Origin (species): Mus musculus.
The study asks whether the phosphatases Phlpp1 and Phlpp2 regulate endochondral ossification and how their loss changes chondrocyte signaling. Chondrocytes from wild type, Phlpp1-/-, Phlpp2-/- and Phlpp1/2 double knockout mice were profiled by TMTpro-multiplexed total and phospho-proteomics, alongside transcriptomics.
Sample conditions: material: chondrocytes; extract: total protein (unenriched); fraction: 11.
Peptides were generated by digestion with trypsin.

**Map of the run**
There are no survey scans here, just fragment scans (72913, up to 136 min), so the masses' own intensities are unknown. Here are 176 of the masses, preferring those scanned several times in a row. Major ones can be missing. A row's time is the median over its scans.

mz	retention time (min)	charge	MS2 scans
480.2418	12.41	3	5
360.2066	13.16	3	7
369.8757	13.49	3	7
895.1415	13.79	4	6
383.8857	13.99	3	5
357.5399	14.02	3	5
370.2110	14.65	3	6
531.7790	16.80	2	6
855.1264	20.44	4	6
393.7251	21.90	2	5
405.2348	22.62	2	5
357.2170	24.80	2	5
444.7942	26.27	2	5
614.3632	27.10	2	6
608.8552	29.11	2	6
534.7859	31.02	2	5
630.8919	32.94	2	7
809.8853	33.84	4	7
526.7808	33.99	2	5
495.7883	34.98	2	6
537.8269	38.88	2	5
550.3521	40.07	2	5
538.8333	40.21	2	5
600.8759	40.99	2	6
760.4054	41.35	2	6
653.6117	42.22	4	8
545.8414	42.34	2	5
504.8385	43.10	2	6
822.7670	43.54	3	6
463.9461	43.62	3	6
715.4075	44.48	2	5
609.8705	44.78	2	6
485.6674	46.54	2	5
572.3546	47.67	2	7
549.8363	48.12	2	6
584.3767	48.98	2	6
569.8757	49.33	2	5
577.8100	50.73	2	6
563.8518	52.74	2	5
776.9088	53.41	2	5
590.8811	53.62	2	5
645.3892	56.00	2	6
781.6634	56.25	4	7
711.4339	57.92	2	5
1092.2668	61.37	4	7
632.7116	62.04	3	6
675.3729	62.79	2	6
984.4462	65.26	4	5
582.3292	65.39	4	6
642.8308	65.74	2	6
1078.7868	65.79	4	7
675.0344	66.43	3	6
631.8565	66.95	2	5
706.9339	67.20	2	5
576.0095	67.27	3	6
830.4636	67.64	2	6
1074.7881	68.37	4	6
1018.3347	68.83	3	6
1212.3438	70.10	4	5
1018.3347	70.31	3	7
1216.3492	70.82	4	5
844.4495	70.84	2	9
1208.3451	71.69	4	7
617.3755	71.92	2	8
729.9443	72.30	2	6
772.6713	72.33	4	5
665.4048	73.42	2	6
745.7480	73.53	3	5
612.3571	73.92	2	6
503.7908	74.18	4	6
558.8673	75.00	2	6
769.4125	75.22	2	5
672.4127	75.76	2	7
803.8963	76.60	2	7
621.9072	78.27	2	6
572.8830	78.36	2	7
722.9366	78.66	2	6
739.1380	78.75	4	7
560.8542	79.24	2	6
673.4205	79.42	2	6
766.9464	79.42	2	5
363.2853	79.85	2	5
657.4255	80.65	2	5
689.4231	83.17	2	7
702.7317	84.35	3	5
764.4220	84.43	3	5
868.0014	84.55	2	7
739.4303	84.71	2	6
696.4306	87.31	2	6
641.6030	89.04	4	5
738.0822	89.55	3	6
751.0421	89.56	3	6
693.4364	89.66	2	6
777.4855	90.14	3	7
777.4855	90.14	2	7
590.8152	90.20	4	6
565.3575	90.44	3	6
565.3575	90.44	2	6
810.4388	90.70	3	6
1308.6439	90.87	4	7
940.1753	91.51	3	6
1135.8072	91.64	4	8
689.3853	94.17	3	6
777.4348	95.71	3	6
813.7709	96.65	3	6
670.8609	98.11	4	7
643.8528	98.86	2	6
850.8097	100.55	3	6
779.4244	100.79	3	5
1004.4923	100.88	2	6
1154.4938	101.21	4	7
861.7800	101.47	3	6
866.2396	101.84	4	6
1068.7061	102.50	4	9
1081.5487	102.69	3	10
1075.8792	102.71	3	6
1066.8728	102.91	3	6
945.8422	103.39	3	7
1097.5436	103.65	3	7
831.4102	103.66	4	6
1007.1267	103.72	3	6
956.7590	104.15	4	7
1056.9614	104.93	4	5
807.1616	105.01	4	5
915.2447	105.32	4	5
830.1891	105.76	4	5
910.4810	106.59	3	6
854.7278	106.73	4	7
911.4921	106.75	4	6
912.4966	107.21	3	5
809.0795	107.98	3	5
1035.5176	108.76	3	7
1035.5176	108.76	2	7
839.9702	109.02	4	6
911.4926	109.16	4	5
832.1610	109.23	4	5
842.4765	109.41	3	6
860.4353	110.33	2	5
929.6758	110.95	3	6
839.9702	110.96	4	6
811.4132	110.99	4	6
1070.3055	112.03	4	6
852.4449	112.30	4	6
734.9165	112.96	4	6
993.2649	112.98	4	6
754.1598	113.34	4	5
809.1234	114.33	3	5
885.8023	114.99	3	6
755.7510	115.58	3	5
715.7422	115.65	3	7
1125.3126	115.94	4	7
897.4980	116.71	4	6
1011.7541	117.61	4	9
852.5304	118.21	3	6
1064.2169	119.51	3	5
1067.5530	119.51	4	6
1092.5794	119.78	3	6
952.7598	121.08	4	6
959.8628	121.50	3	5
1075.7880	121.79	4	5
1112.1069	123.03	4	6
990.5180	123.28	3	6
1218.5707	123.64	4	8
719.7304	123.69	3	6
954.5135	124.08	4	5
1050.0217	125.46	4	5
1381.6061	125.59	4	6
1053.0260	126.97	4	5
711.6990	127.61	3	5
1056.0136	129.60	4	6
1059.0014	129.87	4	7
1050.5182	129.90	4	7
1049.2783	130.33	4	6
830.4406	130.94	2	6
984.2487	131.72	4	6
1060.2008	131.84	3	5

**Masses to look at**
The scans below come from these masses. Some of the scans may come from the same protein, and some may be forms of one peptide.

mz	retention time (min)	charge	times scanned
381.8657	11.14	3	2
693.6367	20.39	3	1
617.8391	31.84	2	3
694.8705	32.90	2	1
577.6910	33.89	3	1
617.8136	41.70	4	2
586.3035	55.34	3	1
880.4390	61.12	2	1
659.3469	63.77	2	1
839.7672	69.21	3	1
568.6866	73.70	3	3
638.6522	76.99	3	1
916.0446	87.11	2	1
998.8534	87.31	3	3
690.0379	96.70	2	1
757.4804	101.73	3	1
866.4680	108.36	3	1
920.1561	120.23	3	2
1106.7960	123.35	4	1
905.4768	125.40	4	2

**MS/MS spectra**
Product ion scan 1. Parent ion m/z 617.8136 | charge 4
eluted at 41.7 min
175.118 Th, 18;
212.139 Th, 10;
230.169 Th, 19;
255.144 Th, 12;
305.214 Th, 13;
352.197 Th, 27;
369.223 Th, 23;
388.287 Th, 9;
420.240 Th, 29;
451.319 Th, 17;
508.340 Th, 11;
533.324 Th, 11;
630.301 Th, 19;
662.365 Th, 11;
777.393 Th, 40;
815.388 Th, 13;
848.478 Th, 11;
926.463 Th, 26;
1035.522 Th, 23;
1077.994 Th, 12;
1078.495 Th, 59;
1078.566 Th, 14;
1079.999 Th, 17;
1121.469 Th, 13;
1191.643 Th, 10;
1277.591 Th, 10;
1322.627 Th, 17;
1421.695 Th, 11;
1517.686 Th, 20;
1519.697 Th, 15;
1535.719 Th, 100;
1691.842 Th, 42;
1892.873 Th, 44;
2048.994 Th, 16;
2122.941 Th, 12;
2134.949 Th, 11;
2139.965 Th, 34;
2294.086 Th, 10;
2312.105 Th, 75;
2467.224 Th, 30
Best candidate: (+304.21)-DLEDNRDDK(+304.21)ETC(+57.02)PPR 99%
Source protein: Histone-lysine N-methyltransferase EZH2 (Ezh2, Q61188)
Identified fragments: [(175.118, "y_1"), (255.144, "y_2-NH3"), (305.214, "tag ion"), (352.197, "y_3-NH3"), (369.223, "y_3"), (420.240, "b_1"), (533.324, "b_2"), (630.301, "y_5"), (662.365, "b_3"), (777.393, "b_4"), (1191.643, "y_7"), (1277.591, "b_8"), (1421.695, "y_9"), (1691.842, "y_11"), (2048.994, "y_14")]

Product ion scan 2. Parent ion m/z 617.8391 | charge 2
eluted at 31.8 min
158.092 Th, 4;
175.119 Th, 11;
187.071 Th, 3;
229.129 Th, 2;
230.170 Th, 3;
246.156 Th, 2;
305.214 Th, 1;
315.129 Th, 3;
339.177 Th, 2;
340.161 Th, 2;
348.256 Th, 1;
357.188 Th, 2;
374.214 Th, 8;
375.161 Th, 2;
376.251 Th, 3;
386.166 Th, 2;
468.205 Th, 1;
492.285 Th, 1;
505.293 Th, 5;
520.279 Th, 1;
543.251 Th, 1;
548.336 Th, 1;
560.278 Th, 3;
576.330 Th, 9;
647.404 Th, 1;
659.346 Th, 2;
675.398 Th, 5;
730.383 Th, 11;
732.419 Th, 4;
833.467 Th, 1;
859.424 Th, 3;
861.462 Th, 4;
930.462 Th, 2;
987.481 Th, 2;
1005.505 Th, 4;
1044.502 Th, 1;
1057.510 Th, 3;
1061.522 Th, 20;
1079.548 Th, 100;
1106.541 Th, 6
Best candidate: (+304.21)-AEAVGEQAR 99%
Source protein: Eukaryotic translation initiation factor 3 subunit B (Eif3b, Q8JZQ9)
Identified fragments: [(158.092, "y_1-NH3"), (175.119, "y_1"), (229.129, "y_2-NH3"), (246.156, "y_2"), (305.214, "tag ion"), (315.129, "int. GEQ"), (348.256, "a_1"), (357.188, "y_3-NH3"), (374.214, "y_3"), (376.251, "b_1"), (386.166, "int. GEQA"), (505.293, "b_2"), (543.251, "y_5-NH3"), (548.336, "a_3"), (560.278, "y_5"), (576.330, "b_3"), (647.404, "a_4"), (659.346, "y_6"), (675.398, "b_4"), (730.383, "y_7"), (732.419, "b_5"), (833.467, "a_6"), (859.424, "y_8"), (861.462, "b_6")]

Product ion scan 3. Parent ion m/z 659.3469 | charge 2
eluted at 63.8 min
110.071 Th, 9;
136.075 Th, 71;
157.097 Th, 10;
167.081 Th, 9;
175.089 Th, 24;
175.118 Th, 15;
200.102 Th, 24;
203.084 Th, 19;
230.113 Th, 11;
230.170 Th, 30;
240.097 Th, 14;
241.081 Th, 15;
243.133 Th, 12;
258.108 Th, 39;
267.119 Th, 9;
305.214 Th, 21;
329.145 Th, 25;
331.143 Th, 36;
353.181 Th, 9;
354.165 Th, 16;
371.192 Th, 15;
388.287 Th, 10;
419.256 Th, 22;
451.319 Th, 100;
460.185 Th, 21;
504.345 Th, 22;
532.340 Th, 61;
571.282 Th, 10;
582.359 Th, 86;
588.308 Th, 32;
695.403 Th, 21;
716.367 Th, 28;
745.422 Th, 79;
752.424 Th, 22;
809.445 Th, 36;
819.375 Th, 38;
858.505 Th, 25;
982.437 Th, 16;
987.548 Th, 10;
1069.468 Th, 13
Best candidate: MAQELYMK(+304.21) 99%
Source protein: Eukaryotic translation initiation factor 3 subunit B (Eif3b, Q8JZQ9)
Identified fragments: [(136.075, "imm(Y)"), (175.089, "a_2"), (200.102, "int. AQ"), (203.084, "b_2"), (230.113, "int. QE-CO"), (240.097, "int. QE-H2O"), (243.133, "int. EL"), (258.108, "int. QE"), (305.214, "tag ion"), (329.145, "int. AQE"), (331.143, "b_3"), (353.181, "int. QEL-H2O"), (371.192, "int. QEL"), (451.319, "y_1"), (460.185, "b_4"), (582.359, "y_2"), (745.422, "y_3"), (858.505, "y_4"), (987.548, "y_5")]

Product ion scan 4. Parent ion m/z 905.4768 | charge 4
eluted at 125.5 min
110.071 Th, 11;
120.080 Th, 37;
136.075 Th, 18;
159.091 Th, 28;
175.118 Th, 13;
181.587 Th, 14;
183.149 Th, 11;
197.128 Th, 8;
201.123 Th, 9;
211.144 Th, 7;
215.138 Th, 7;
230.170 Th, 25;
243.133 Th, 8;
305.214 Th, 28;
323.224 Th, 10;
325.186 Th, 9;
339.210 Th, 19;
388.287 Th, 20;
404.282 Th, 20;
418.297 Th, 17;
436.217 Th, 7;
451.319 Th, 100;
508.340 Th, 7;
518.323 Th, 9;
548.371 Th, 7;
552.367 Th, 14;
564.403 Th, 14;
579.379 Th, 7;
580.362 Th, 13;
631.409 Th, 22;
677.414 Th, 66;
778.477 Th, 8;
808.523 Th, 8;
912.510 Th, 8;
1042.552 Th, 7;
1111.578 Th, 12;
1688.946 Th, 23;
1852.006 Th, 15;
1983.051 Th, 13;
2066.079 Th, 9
Best candidate: (+304.21)-VNLFTDFDK(+304.21)YMTISDEWDIPEK(+304.21) 99%
Source protein: Eukaryotic translation initiation factor 3 subunit B (Eif3b, Q8JZQ9)
Identified fragments: [(120.080, "imm(F)"), (136.075, "imm(Y)"), (159.091, "imm(W)"), (183.149, "int. IP-CO"), (197.128, "int. TI-H2O"), (201.123, "int. IS"), (211.144, "int. IP"), (215.138, "int. TI"), (305.214, "tag ion"), (339.210, "y_3++"), (404.282, "b_1"), (451.319, "y_1"), (518.323, "b_2"), (580.362, "y_2"), (631.409, "b_3"), (677.414, "y_3"), (778.477, "b_4"), (1042.552, "b_12++"), (1688.946, "b_9"), (1852.006, "b_10"), (1983.051, "b_11"), (2066.079, "b_12-H2O")]

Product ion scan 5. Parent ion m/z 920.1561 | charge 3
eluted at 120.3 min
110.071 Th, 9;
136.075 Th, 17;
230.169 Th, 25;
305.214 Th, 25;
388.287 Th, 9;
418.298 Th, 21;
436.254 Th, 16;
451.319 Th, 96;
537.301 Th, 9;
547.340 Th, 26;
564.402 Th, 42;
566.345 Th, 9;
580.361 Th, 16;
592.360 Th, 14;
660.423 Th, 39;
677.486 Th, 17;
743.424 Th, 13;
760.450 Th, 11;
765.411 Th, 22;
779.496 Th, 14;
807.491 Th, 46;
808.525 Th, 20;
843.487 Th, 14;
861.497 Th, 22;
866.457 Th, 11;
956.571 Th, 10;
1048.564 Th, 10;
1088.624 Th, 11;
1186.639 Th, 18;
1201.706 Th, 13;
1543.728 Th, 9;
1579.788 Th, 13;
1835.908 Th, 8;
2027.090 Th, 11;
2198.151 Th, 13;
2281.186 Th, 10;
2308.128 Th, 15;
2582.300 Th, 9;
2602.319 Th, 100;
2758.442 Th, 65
Best candidate: (+304.21)-MTLDTLSIYETPSMGLLDK(+304.21) with a sodium ion in place of a proton (+21.982 Da); the site is not settled 40% / something else 60%
Source protein: Eukaryotic translation initiation factor 3 subunit B (Eif3b, Q8JZQ9), if the peptide is right
Identified fragments: [(136.075, "imm(Y)"), (305.214, "tag ion"), (436.254, "b_1"), (451.319, "y_1"), (537.301, "b_2"), (566.345, "y_2"), (765.411, "b_4"), (866.457, "b_5"), (1048.564, "b_7-H2O"), (1579.788, "y_11"), (2308.128, "b_18"), (2758.442, "precursor")]

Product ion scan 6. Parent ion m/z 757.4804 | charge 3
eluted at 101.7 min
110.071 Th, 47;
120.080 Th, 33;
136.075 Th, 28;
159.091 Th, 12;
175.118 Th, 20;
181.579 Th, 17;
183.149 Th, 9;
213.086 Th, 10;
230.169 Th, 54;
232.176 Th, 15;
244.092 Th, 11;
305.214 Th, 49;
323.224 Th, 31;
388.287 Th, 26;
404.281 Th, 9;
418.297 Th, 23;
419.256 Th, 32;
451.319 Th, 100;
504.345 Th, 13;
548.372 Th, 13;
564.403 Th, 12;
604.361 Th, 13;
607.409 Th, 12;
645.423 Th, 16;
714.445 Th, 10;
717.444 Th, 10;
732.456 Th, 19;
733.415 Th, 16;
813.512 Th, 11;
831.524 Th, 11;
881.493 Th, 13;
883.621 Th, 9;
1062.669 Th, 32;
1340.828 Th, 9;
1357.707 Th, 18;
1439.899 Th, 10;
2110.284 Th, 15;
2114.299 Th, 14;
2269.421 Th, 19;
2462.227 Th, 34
Best candidate: (+304.21)-NILSVVGTDALK(+304.21)K(+304.21) 99%
Source protein: U4/U6 small nuclear ribonucleoprotein Prp4 (Prpf4, Q9DAW6)
Identified fragments: [(305.214, "tag ion"), (419.256, "b_1"), (451.319, "y_1"), (504.345, "a_2"), (645.423, "b_3"), (714.445, "b_4-H2O"), (732.456, "b_4"), (813.512, "y_10++"), (831.524, "b_5"), (883.621, "y_2"), (1340.828, "y_7"), (1439.899, "y_8")]

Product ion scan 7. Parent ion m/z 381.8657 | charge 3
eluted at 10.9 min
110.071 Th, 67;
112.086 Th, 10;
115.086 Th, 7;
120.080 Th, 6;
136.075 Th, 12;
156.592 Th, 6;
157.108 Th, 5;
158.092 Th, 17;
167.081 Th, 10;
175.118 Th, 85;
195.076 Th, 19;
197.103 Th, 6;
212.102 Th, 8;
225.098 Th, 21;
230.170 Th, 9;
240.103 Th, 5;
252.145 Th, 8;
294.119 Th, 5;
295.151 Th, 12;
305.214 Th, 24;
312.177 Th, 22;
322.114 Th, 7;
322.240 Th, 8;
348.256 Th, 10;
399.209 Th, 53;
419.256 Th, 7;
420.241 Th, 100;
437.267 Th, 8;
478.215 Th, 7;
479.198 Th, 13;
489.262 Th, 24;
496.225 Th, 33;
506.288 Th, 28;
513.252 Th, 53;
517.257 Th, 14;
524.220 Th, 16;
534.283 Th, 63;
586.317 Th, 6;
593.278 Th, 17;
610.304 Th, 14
Best candidate: (+304.21)-DNPNSHR 99%
Source protein: Laminin subunit beta-2 (Lamb2, Q61292)
Identified fragments: [(110.071, "imm(H)"), (112.086, "imm(R-NH3)"), (156.592, "y_2++"), (157.108, "y_1-H2O"), (158.092, "y_1-NH3"), (175.118, "y_1"), (197.103, "int. SH-CO"), (212.102, "int. NP"), (225.098, "int. SH"), (295.151, "y_2-NH3"), (305.214, "tag ion"), (312.177, "y_2"), (399.209, "y_3"), (420.241, "b_1"), (496.225, "y_4-NH3"), (506.288, "a_2"), (513.252, "y_4"), (517.257, "b_2-NH3"), (534.283, "b_2"), (593.278, "y_5-NH3"), (610.304, "y_5")]

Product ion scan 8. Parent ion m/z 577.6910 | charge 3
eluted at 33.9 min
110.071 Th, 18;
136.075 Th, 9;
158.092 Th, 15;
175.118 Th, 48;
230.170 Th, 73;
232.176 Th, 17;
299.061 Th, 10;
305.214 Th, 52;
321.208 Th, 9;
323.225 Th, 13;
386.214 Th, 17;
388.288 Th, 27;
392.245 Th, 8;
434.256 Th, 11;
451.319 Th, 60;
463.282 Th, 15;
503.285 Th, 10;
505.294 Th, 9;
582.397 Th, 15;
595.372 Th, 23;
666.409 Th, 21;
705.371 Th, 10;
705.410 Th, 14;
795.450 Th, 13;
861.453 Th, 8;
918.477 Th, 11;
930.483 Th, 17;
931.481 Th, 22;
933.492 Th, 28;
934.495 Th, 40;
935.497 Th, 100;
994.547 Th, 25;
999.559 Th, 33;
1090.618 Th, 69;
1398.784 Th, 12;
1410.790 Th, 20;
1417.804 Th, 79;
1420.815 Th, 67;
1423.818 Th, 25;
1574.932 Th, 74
Best candidate: (+304.21)-K(+304.21)AQESQK(+304.21) 90%
Source protein: E3 ubiquitin-protein ligase BRE1A (Rnf20, Q5DTM8) (or a close relative)
Identified fragments: [(305.214, "tag ion"), (451.319, "y_1"), (666.409, "y_3"), (795.450, "y_4"), (994.547, "y_6")]

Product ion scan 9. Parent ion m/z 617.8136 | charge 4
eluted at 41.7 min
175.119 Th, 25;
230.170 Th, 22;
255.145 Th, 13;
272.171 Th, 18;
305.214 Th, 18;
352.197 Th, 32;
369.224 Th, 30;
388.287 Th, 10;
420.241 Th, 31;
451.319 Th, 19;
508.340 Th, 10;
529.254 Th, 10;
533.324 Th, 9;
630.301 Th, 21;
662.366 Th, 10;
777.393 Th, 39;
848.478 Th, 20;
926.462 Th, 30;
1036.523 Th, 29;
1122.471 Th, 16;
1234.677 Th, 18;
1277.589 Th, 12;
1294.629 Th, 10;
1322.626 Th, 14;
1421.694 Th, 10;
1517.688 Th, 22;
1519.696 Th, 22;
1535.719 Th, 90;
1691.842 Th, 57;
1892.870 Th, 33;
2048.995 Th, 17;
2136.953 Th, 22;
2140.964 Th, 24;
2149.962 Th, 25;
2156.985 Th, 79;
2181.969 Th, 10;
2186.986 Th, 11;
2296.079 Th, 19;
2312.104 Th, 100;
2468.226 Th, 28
The same precursor as scan 1 and at about the same time. Recurring here: scan 1's b_4, b_8, y_1, y_3, y_5, y_9, y_11 and y_14.
Best candidate: (+304.21)-DLEDNRDDK(+304.21)ETC(+57.02)PPR 99%
Source protein: Histone-lysine N-methyltransferase EZH2 (Ezh2, Q61188)
Identified fragments: [(175.119, "y_1"), (255.145, "y_2-NH3"), (272.171, "y_2"), (305.214, "tag ion"), (352.197, "y_3-NH3"), (369.224, "y_3"), (420.241, "b_1"), (529.254, "y_4"), (533.324, "b_2"), (630.301, "y_5"), (662.366, "b_3"), (777.393, "b_4"), (1277.589, "b_8"), (1421.694, "y_9"), (1691.842, "y_11"), (2048.995, "y_14"), (2468.226, "precursor")]

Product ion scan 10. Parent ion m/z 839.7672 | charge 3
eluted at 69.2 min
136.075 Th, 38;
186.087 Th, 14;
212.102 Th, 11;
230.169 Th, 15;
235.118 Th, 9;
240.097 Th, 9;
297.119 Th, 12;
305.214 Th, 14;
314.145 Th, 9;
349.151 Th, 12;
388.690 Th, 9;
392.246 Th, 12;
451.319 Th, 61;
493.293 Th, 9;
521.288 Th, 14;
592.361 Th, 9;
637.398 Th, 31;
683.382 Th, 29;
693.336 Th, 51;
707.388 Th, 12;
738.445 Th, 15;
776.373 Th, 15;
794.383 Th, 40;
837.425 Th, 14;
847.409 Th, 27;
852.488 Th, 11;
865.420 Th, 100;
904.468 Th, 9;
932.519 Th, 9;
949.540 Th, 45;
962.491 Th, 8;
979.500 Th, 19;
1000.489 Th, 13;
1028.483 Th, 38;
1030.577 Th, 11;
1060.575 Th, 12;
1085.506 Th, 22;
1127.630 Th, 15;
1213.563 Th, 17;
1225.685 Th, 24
Best candidate: (+304.21)-SEGDTAYGQQVQPNTWK(+304.21) 99%
Source protein: Lipoma-preferred partner homolog (Lpp, Q8BFW7)
Identified fragments: [(136.075, "imm(Y)"), (186.087, "int. GQ"), (212.102, "int. PN"), (305.214, "tag ion"), (314.145, "int. GQQ"), (349.151, "int. YGQ"), (392.246, "b_1"), (451.319, "y_1"), (493.293, "a_2"), (521.288, "b_2"), (637.398, "y_2"), (693.336, "b_4"), (738.445, "y_3"), (776.373, "b_5-H2O"), (794.383, "b_5"), (837.425, "a_6"), (847.409, "b_6-H2O"), (852.488, "y_4"), (865.420, "b_6"), (904.468, "y_13-NH3++"), (932.519, "y_5-NH3"), (949.540, "y_5"), (1000.489, "a_7"), (1028.483, "b_7"), (1060.575, "y_6-NH3"), (1085.506, "b_8"), (1213.563, "b_9")]
Likely also present: (+304.21)-STVDNTGLAQPPPHIPVTPNR, 3+, precursor 839.12. Ions: b_3 592.361, y_6 683.382, b_4 707.388, b_7 979.500, y_9 1030.577, y_10 1127.630

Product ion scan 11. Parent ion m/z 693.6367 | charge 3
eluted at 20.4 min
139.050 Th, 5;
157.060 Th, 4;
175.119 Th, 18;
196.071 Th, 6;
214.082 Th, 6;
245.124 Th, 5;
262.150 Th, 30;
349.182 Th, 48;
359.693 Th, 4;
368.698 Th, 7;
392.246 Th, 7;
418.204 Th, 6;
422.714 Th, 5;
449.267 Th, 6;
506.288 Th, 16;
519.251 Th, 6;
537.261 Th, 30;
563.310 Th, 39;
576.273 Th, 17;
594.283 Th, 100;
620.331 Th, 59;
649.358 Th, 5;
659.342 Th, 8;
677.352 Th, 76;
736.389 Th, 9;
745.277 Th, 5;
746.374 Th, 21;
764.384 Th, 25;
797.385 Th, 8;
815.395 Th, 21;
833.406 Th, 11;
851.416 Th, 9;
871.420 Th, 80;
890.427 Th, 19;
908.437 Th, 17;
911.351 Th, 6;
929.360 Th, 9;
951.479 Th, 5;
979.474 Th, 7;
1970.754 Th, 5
Best candidate: (+304.21)-SGGGGGSSGAGGGPSC(+47.98)GTSSSR 90%
Source protein: Signal peptidase complex subunit 2 (Spcs2, Q9CYN2)
Identified fragments: [(175.119, "y_1"), (245.124, "y_2-NH3"), (262.150, "y_2"), (349.182, "y_3"), (392.246, "b_1"), (418.204, "y_4-H2O"), (449.267, "b_2"), (506.288, "b_3"), (519.251, "y_5-H2O"), (537.261, "y_5"), (563.310, "b_4"), (576.273, "y_6-H2O"), (594.283, "y_6"), (620.331, "b_5"), (649.358, "a_6"), (659.342, "b_6-H2O"), (677.352, "b_6"), (736.389, "a_7"), (745.277, "y_7"), (746.374, "b_7-H2O"), (764.384, "b_7"), (833.406, "b_8-H2O"), (851.416, "b_8"), (890.427, "b_9-H2O"), (908.437, "b_9"), (911.351, "y_9-H2O"), (929.360, "y_9"), (951.479, "a_10"), (979.474, "b_10")]

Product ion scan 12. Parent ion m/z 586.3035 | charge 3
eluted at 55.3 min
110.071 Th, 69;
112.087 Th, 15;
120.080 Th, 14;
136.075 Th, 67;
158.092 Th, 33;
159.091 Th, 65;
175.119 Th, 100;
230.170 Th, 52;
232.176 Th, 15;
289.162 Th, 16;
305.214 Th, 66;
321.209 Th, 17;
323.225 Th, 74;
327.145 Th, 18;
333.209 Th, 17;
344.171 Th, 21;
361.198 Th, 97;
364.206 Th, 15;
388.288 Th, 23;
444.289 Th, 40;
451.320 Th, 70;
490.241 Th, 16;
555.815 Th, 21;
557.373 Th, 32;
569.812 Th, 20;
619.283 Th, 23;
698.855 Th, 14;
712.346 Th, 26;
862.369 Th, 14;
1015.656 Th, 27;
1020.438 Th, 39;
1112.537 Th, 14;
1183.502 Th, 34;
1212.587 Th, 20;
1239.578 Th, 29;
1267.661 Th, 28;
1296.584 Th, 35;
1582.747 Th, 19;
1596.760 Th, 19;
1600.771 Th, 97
Best candidate: (+304.21)-RLYGTNEEEWR 99%
Source protein: Procathepsin L (Ctsl, P06797)
Identified fragments: [(112.087, "imm(R-NH3)"), (136.075, "imm(Y)"), (158.092, "y_1-NH3"), (159.091, "imm(W)"), (175.119, "y_1"), (305.214, "tag ion"), (344.171, "y_2-NH3"), (361.198, "y_2"), (490.241, "y_3"), (557.373, "b_2-NH3"), (569.812, "b_7++"), (619.283, "y_4"), (698.855, "b_9++"), (862.369, "y_6"), (1020.438, "y_8"), (1183.502, "y_9"), (1267.661, "b_8"), (1296.584, "y_10")]

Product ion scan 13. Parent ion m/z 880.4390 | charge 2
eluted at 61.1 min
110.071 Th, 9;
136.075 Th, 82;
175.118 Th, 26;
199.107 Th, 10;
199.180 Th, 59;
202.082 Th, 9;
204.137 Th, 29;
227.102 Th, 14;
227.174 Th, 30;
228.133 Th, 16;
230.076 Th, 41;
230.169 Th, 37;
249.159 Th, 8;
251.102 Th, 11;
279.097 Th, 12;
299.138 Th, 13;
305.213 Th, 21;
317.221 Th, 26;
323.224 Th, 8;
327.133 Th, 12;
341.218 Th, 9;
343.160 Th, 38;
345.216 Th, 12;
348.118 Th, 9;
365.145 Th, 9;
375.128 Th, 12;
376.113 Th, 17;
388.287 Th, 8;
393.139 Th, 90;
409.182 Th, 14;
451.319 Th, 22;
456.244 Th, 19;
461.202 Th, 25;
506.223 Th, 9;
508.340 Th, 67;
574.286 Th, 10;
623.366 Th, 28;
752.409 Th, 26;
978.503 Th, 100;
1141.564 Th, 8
Best candidate: IINDYYPEEDGK(+304.21) 99%
Source protein: Eukaryotic translation initiation factor 3 subunit B (Eif3b, Q8JZQ9)
Identified fragments: [(136.075, "imm(Y)"), (199.107, "int. PE-CO"), (199.180, "a_2"), (202.082, "int. ND-CO"), (227.102, "int. PE"), (227.174, "b_2"), (228.133, "int. IN"), (230.076, "int. ND"), (251.102, "int. DY-CO"), (279.097, "int. DY"), (299.138, "int. YY-CO"), (305.213, "tag ion"), (327.133, "int. YY"), (341.218, "b_3"), (343.160, "int. IND"), (393.139, "int. NDY"), (451.319, "y_1"), (456.244, "b_4"), (506.223, "int. INDY"), (508.340, "y_2"), (623.366, "y_3"), (752.409, "y_4"), (978.503, "y_6"), (1141.564, "y_7")]

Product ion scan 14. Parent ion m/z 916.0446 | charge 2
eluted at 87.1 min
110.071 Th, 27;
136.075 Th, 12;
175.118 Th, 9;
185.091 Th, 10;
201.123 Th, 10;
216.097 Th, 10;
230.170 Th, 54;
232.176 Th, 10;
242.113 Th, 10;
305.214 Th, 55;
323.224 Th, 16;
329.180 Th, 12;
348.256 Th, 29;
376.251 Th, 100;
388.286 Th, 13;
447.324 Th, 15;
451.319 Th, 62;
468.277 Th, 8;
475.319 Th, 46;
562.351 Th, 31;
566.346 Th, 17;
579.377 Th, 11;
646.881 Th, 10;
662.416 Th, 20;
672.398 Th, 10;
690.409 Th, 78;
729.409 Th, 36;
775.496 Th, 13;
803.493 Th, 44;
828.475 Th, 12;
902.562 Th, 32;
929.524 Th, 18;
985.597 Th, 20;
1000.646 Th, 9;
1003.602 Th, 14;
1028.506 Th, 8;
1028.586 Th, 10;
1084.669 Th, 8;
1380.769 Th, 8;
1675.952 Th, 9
Best candidate: (+304.21)-AVSQIVTVYDK(+304.21) 99%
Source protein: E3 ubiquitin-protein ligase BRE1A (Rnf20, Q5DTM8)
Identified fragments: [(136.075, "imm(Y)"), (201.123, "int. VT"), (216.097, "int. SQ"), (305.214, "tag ion"), (329.180, "int. SQI"), (348.256, "a_1"), (376.251, "b_1"), (447.324, "a_2"), (451.319, "y_1"), (475.319, "b_2"), (562.351, "b_3"), (566.346, "y_2"), (662.416, "a_4"), (672.398, "b_4-H2O"), (690.409, "b_4"), (729.409, "y_3"), (775.496, "a_5"), (803.493, "b_5"), (828.475, "y_4"), (902.562, "b_6"), (929.524, "y_5"), (985.597, "b_7-H2O"), (1003.602, "b_7"), (1028.586, "y_6"), (1084.669, "b_8-H2O"), (1380.769, "b_10")]

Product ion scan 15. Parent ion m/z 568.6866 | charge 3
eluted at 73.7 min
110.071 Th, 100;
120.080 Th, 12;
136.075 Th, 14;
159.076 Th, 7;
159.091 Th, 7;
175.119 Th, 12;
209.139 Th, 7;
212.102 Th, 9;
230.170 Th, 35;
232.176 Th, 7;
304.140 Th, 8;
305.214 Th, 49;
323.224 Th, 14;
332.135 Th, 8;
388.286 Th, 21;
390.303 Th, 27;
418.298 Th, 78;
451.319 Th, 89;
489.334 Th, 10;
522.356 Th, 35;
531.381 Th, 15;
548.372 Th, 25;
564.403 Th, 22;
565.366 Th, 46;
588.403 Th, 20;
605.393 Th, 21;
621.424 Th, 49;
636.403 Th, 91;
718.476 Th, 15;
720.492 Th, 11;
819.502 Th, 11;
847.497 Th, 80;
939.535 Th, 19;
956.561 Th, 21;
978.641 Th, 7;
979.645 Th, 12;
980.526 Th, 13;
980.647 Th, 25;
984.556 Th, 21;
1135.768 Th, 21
Best candidate: (+304.21)-IFAPNHVVAK(+304.21) 99%
Source protein: Large ribosomal subunit protein eL20 (Rpl18a, P62717)
Identified fragments: [(110.071, "imm(H)"), (120.080, "imm(F)"), (212.102, "int. PN"), (305.214, "tag ion"), (390.303, "a_1"), (418.298, "b_1"), (451.319, "y_1"), (522.356, "y_2"), (565.366, "b_2"), (621.424, "y_3"), (636.403, "b_3"), (720.492, "y_4"), (819.502, "a_5"), (847.497, "b_5"), (956.561, "a_6"), (984.556, "b_6")]

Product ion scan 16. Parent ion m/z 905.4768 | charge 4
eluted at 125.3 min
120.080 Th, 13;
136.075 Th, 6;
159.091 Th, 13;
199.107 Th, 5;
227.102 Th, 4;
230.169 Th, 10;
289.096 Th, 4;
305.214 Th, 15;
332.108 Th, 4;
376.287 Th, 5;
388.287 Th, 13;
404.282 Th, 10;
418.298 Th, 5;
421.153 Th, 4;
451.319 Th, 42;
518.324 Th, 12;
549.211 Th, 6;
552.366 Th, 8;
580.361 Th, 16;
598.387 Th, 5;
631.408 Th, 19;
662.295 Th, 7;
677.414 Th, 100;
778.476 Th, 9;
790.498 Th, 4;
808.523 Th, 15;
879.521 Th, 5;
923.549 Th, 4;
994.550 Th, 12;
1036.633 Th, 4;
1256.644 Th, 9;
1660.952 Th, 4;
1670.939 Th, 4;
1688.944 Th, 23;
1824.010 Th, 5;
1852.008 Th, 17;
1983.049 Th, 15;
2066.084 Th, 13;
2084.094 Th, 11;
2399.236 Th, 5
The same precursor as scan 4 and at about the same time. The peaks in common include scan 4's b_3, b_4, b_9, b_10, b_11, y_1, y_2 and y_3.
Best candidate: (+304.21)-VNLFTDFDK(+304.21)YMTISDEWDIPEK(+304.21) 99%
Source protein: Eukaryotic translation initiation factor 3 subunit B (Eif3b, Q8JZQ9)
Identified fragments: [(120.080, "imm(F)"), (136.075, "imm(Y)"), (159.091, "imm(W)"), (199.107, "int. PE-CO"), (227.102, "int. PE"), (305.214, "tag ion"), (332.108, "int. SDE"), (376.287, "a_1"), (404.282, "b_1"), (451.319, "y_1"), (518.324, "b_2"), (580.361, "y_2"), (631.408, "b_3"), (677.414, "y_3"), (778.476, "b_4"), (790.498, "y_4"), (879.521, "b_5"), (994.550, "b_6"), (1256.644, "b_8"), (1660.952, "a_9"), (1670.939, "b_9-H2O"), (1688.944, "b_9"), (1824.010, "a_10"), (1852.008, "b_10"), (1983.049, "b_11"), (2066.084, "b_12-H2O"), (2084.094, "b_12"), (2399.236, "b_15")]

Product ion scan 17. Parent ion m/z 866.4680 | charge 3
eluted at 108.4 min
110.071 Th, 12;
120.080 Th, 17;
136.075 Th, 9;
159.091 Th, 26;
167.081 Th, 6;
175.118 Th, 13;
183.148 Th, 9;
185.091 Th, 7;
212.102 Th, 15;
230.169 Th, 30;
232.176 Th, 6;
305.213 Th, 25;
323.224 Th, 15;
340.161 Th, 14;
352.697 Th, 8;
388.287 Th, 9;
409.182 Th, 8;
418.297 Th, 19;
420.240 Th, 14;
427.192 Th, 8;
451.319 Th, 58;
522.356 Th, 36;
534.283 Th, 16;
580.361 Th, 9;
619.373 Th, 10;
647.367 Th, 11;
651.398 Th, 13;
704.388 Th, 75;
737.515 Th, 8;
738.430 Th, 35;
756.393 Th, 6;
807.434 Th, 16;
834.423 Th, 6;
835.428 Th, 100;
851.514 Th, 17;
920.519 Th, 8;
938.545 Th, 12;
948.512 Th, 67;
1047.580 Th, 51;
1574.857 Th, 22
Best candidate: (+304.21)-DNLGMLVWSPNQSLSEAK(+304.21) 99%
Source protein: REST corepressor 1 (Rcor1, Q8CFE3)
Identified fragments: [(159.091, "imm(W)"), (167.081, "int. SP-H2O"), (185.091, "int. SP"), (212.102, "int. PN"), (305.213, "tag ion"), (340.161, "int. PNQ"), (420.240, "b_1"), (427.192, "int. SPNQ"), (451.319, "y_1"), (522.356, "y_2"), (534.283, "b_2"), (619.373, "a_3"), (647.367, "b_3"), (651.398, "y_3"), (704.388, "b_4"), (738.430, "y_4"), (807.434, "a_5"), (835.428, "b_5"), (851.514, "y_5"), (920.519, "a_6"), (938.545, "y_6"), (948.512, "b_6"), (1047.580, "b_7")]

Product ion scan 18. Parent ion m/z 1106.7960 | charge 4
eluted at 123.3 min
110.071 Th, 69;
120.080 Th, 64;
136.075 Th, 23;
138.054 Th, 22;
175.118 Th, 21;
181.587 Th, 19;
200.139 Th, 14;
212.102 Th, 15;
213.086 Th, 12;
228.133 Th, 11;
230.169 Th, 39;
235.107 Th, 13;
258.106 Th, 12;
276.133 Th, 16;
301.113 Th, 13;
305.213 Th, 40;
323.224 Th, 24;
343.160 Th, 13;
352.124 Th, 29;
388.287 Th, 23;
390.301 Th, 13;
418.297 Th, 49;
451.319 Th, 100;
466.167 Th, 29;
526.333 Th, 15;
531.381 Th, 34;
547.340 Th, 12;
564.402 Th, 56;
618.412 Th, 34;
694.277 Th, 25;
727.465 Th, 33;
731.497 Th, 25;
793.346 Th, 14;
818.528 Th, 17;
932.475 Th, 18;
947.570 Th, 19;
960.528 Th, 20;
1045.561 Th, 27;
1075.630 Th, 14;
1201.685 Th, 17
Best candidate: (+304.21)-LISLSEQNLVDC(+57.02)SHAQGNQGC(+57.02)N(+0.98)GGLMDFAFQYIK(+304.21) 60% / (+304.21)-LISLSEQNLVDC(+57.02)SHAQGN(+0.98)QGC(+57.02)NGGLMDFAFQYIK(+304.21) 10% / (+304.21)-LISLSEQN(+0.98)LVDC(+57.02)SHAQGNQGC(+57.02)NGGLMDFAFQYIK(+304.21) 10% / something else 20%
Source protein: Procathepsin L (Ctsl, P06797), if the peptide is right
Identified fragments (top candidate): [(110.071, "imm(H)"), (120.080, "imm(F)"), (136.075, "imm(Y)"), (200.139, "int. NL-CO"), (228.133, "int. NL"), (258.106, "int. EQ"), (276.133, "int. FQ"), (305.213, "tag ion"), (343.160, "int. N(+0.98)GGL"), (390.301, "a_1"), (418.297, "b_1"), (451.319, "y_1"), (531.381, "b_2"), (564.402, "y_2"), (618.412, "b_3"), (727.465, "y_3"), (731.497, "b_4"), (818.528, "b_5"), (947.570, "b_6"), (1075.630, "b_7")]

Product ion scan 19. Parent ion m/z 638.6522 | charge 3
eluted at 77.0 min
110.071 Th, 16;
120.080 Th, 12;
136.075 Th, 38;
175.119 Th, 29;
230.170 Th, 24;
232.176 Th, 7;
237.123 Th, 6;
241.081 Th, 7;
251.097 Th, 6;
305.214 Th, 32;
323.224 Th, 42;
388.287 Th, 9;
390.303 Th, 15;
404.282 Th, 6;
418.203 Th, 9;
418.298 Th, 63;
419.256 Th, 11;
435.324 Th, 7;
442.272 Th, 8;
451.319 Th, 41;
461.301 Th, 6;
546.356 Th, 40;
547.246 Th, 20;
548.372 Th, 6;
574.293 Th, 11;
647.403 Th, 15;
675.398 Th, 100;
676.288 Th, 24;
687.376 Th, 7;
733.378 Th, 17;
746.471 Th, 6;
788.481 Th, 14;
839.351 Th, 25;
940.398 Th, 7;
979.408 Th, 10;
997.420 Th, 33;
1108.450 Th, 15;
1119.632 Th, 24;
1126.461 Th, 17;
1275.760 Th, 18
Best candidate: (+304.21)-LQELEGTYEENER 99%
Source protein: Laminin subunit beta-2 (Lamb2, Q61292)
Identified fragments: [(136.075, "imm(Y)"), (175.119, "y_1"), (305.214, "tag ion"), (390.303, "a_1"), (418.203, "y_3"), (418.298, "b_1"), (546.356, "b_2"), (547.246, "y_4"), (647.403, "a_3"), (675.398, "b_3"), (676.288, "y_5"), (788.481, "b_4"), (839.351, "y_6"), (940.398, "y_7"), (979.408, "y_8-H2O"), (997.420, "y_8"), (1108.450, "y_9-H2O"), (1126.461, "y_9")]

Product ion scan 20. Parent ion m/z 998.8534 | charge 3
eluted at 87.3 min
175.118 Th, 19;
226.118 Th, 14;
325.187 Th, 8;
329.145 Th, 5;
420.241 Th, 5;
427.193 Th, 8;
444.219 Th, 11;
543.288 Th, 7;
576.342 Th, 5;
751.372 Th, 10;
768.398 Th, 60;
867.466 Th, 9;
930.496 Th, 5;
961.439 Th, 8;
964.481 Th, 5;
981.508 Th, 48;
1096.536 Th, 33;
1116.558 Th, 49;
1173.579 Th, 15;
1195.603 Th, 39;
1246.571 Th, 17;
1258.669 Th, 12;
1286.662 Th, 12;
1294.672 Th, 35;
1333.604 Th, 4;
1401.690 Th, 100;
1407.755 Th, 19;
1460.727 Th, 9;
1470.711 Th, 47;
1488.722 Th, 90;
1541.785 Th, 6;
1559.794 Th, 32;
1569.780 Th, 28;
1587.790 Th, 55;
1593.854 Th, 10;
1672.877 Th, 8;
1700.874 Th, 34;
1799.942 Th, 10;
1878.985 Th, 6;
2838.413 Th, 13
Best candidate: (+304.21)-DRPQEADGIDSVIVVDNVPQVGPDR 99%
Source protein: Eukaryotic translation initiation factor 3 subunit B (Eif3b, Q8JZQ9)
Identified fragments: [(175.118, "y_1"), (226.118, "int. PQ"), (325.187, "int. VPQ"), (329.145, "int. QEA"), (420.241, "b_1"), (427.193, "y_4-NH3"), (444.219, "y_4"), (543.288, "y_5"), (576.342, "b_2"), (751.372, "y_7-NH3"), (768.398, "y_7"), (867.466, "y_8"), (930.496, "b_5"), (964.481, "y_9-NH3"), (981.508, "y_9"), (1096.536, "y_10"), (1116.558, "b_7"), (1173.579, "b_8"), (1195.603, "y_11"), (1258.669, "a_9"), (1286.662, "b_9"), (1294.672, "y_12"), (1401.690, "b_10"), (1407.755, "y_13"), (1460.727, "a_11"), (1470.711, "b_11-H2O"), (1488.722, "b_11"), (1559.794, "a_12"), (1569.780, "b_12-H2O"), (1587.790, "b_12"), (1593.854, "y_15"), (1672.877, "a_13"), (1700.874, "b_13"), (1799.942, "b_14"), (1878.985, "y_18")]

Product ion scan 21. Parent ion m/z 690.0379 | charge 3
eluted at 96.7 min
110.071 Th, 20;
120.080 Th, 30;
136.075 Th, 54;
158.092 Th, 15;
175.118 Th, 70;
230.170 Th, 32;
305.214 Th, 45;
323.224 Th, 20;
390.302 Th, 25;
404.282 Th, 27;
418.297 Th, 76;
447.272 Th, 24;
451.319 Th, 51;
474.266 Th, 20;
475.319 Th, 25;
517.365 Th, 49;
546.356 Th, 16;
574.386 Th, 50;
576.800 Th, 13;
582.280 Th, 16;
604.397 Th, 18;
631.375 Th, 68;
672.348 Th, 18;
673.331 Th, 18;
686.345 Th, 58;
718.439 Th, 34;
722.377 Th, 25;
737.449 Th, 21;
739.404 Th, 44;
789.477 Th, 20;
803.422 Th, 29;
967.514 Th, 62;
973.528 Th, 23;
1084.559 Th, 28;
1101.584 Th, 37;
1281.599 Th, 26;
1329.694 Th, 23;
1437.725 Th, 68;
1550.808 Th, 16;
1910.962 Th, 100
Best candidate: (+304.21)-RYDLDQGLGDLLTER 99%
Source protein: E3 ubiquitin-protein ligase BRE1A (Rnf20, Q5DTM8)
Identified fragments: [(136.075, "imm(Y)"), (158.092, "y_1-NH3"), (175.118, "y_1"), (305.214, "tag ion"), (576.800, "b_7++"), (631.375, "y_5"), (722.377, "b_3-NH3"), (739.404, "b_3"), (803.422, "y_7"), (967.514, "b_5"), (973.528, "y_9"), (1084.559, "y_10-NH3"), (1101.584, "y_10"), (1329.694, "y_12"), (1437.725, "b_10"), (1550.808, "b_11")]

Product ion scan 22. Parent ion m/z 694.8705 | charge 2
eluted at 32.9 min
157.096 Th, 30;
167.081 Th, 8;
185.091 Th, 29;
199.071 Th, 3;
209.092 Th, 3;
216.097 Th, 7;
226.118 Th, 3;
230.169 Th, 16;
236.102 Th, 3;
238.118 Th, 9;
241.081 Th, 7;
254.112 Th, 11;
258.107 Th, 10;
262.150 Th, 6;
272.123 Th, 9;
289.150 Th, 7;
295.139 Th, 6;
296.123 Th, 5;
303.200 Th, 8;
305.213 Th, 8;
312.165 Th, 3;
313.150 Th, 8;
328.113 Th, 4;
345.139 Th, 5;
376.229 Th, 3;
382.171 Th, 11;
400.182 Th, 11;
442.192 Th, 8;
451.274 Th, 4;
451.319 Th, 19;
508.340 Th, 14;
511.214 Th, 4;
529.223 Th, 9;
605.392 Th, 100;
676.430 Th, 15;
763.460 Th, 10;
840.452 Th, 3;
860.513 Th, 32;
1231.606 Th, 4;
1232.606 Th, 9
Best candidate: SPSQEPSAPGK(+304.21) 99%
Source protein: Eukaryotic translation initiation factor 3 subunit B (Eif3b, Q8JZQ9)
Identified fragments: [(157.096, "a_2"), (167.081, "b_2-H2O"), (185.091, "b_2"), (216.097, "int. SQ"), (226.118, "int. APG"), (254.112, "b_3-H2O"), (258.107, "int. QE"), (272.123, "b_3"), (295.139, "int. PSQ-H2O"), (305.213, "tag ion"), (313.150, "int. PSQ"), (345.139, "int. SQE"), (382.171, "b_4-H2O"), (400.182, "b_4"), (442.192, "int. PSQE"), (451.319, "y_1"), (508.340, "y_2"), (511.214, "b_5-H2O"), (529.223, "b_5"), (605.392, "y_3"), (676.430, "y_4"), (763.460, "y_5"), (860.513, "y_6")]

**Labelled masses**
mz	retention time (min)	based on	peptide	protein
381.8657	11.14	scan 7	(+304.21)-DNPNSHR	Lamb2
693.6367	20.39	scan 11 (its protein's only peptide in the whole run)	(+304.21)-SGGGGGSSGAGGGPSC(+47.98)GTSSSR	Spcs2 (rests on one peptide)
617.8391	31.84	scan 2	(+304.21)-AEAVGEQAR	Eif3b
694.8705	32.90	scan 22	SPSQEPSAPGK(+304.21)	Eif3b
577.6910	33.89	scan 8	(+304.21)-K(+304.21)AQESQK(+304.21)	Rnf20 (or a close relative)
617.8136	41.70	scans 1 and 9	(+304.21)-DLEDNRDDK(+304.21)ETC(+57.02)PPR	Ezh2
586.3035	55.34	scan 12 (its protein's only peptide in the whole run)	(+304.21)-RLYGTNEEEWR	Ctsl (rests on one peptide)
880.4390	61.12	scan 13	IINDYYPEEDGK(+304.21)	Eif3b
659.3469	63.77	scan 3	MAQELYMK(+304.21)	Eif3b
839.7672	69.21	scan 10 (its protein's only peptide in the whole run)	(+304.21)-SEGDTAYGQQVQPNTWK(+304.21)	Lpp (rests on one peptide)
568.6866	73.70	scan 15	(+304.21)-IFAPNHVVAK(+304.21)	Rpl18a
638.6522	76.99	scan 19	(+304.21)-LQELEGTYEENER	Lamb2
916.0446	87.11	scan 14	(+304.21)-AVSQIVTVYDK(+304.21)	Rnf20
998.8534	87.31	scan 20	(+304.21)-DRPQEADGIDSVIVVDNVPQVGPDR	Eif3b
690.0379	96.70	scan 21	(+304.21)-RYDLDQGLGDLLTER	Rnf20
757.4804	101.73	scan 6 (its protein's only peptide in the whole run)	(+304.21)-NILSVVGTDALK(+304.21)K(+304.21)	Prpf4 (rests on one peptide)
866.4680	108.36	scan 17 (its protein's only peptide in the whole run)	(+304.21)-DNLGMLVWSPNQSLSEAK(+304.21)	Rcor1 (rests on one peptide)
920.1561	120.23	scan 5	(+304.21)-MTLDTLSIYETPSMGLLDK(+304.21) + a sodium ion in place of a proton (+21.982 Da) (site open) (only a guess)	Eif3b, if the peptide is right
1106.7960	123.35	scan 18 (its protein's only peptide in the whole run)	(+304.21)-LISLSEQNLVDC(+57.02)SHAQGNQGC(+57.02)N(+0.98)GGLMDFAFQYIK(+304.21) (uncertain)	Ctsl, if the peptide is right (rests on one peptide)
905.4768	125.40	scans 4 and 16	(+304.21)-VNLFTDFDK(+304.21)YMTISDEWDIPEK(+304.21)	Eif3b

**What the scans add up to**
- Scans 2, 3, 4, 13, 16, 20 and 22: 6 peptides of Eukaryotic translation initiation factor 3 subunit B (Eif3b, Q8JZQ9). These scans cover residues 88-107, 164-188, 206-217, 252-273 and 752-759 of its 803 residues. Scan 5 may belong here too.
- Scans 7 and 19: 2 peptides of Laminin subunit beta-2 (Lamb2, Q61292). These scans cover residues 104-110 and 1753-1765 of its 1799 residues.
- Scans 8, 14 and 21: 3 peptides of E3 ubiquitin-protein ligase BRE1A (Rnf20, Q5DTM8). These scans cover residues 110-124, 184-194 and 633-639 of its 973 residues. 1 of the peptides could also come from a close relative.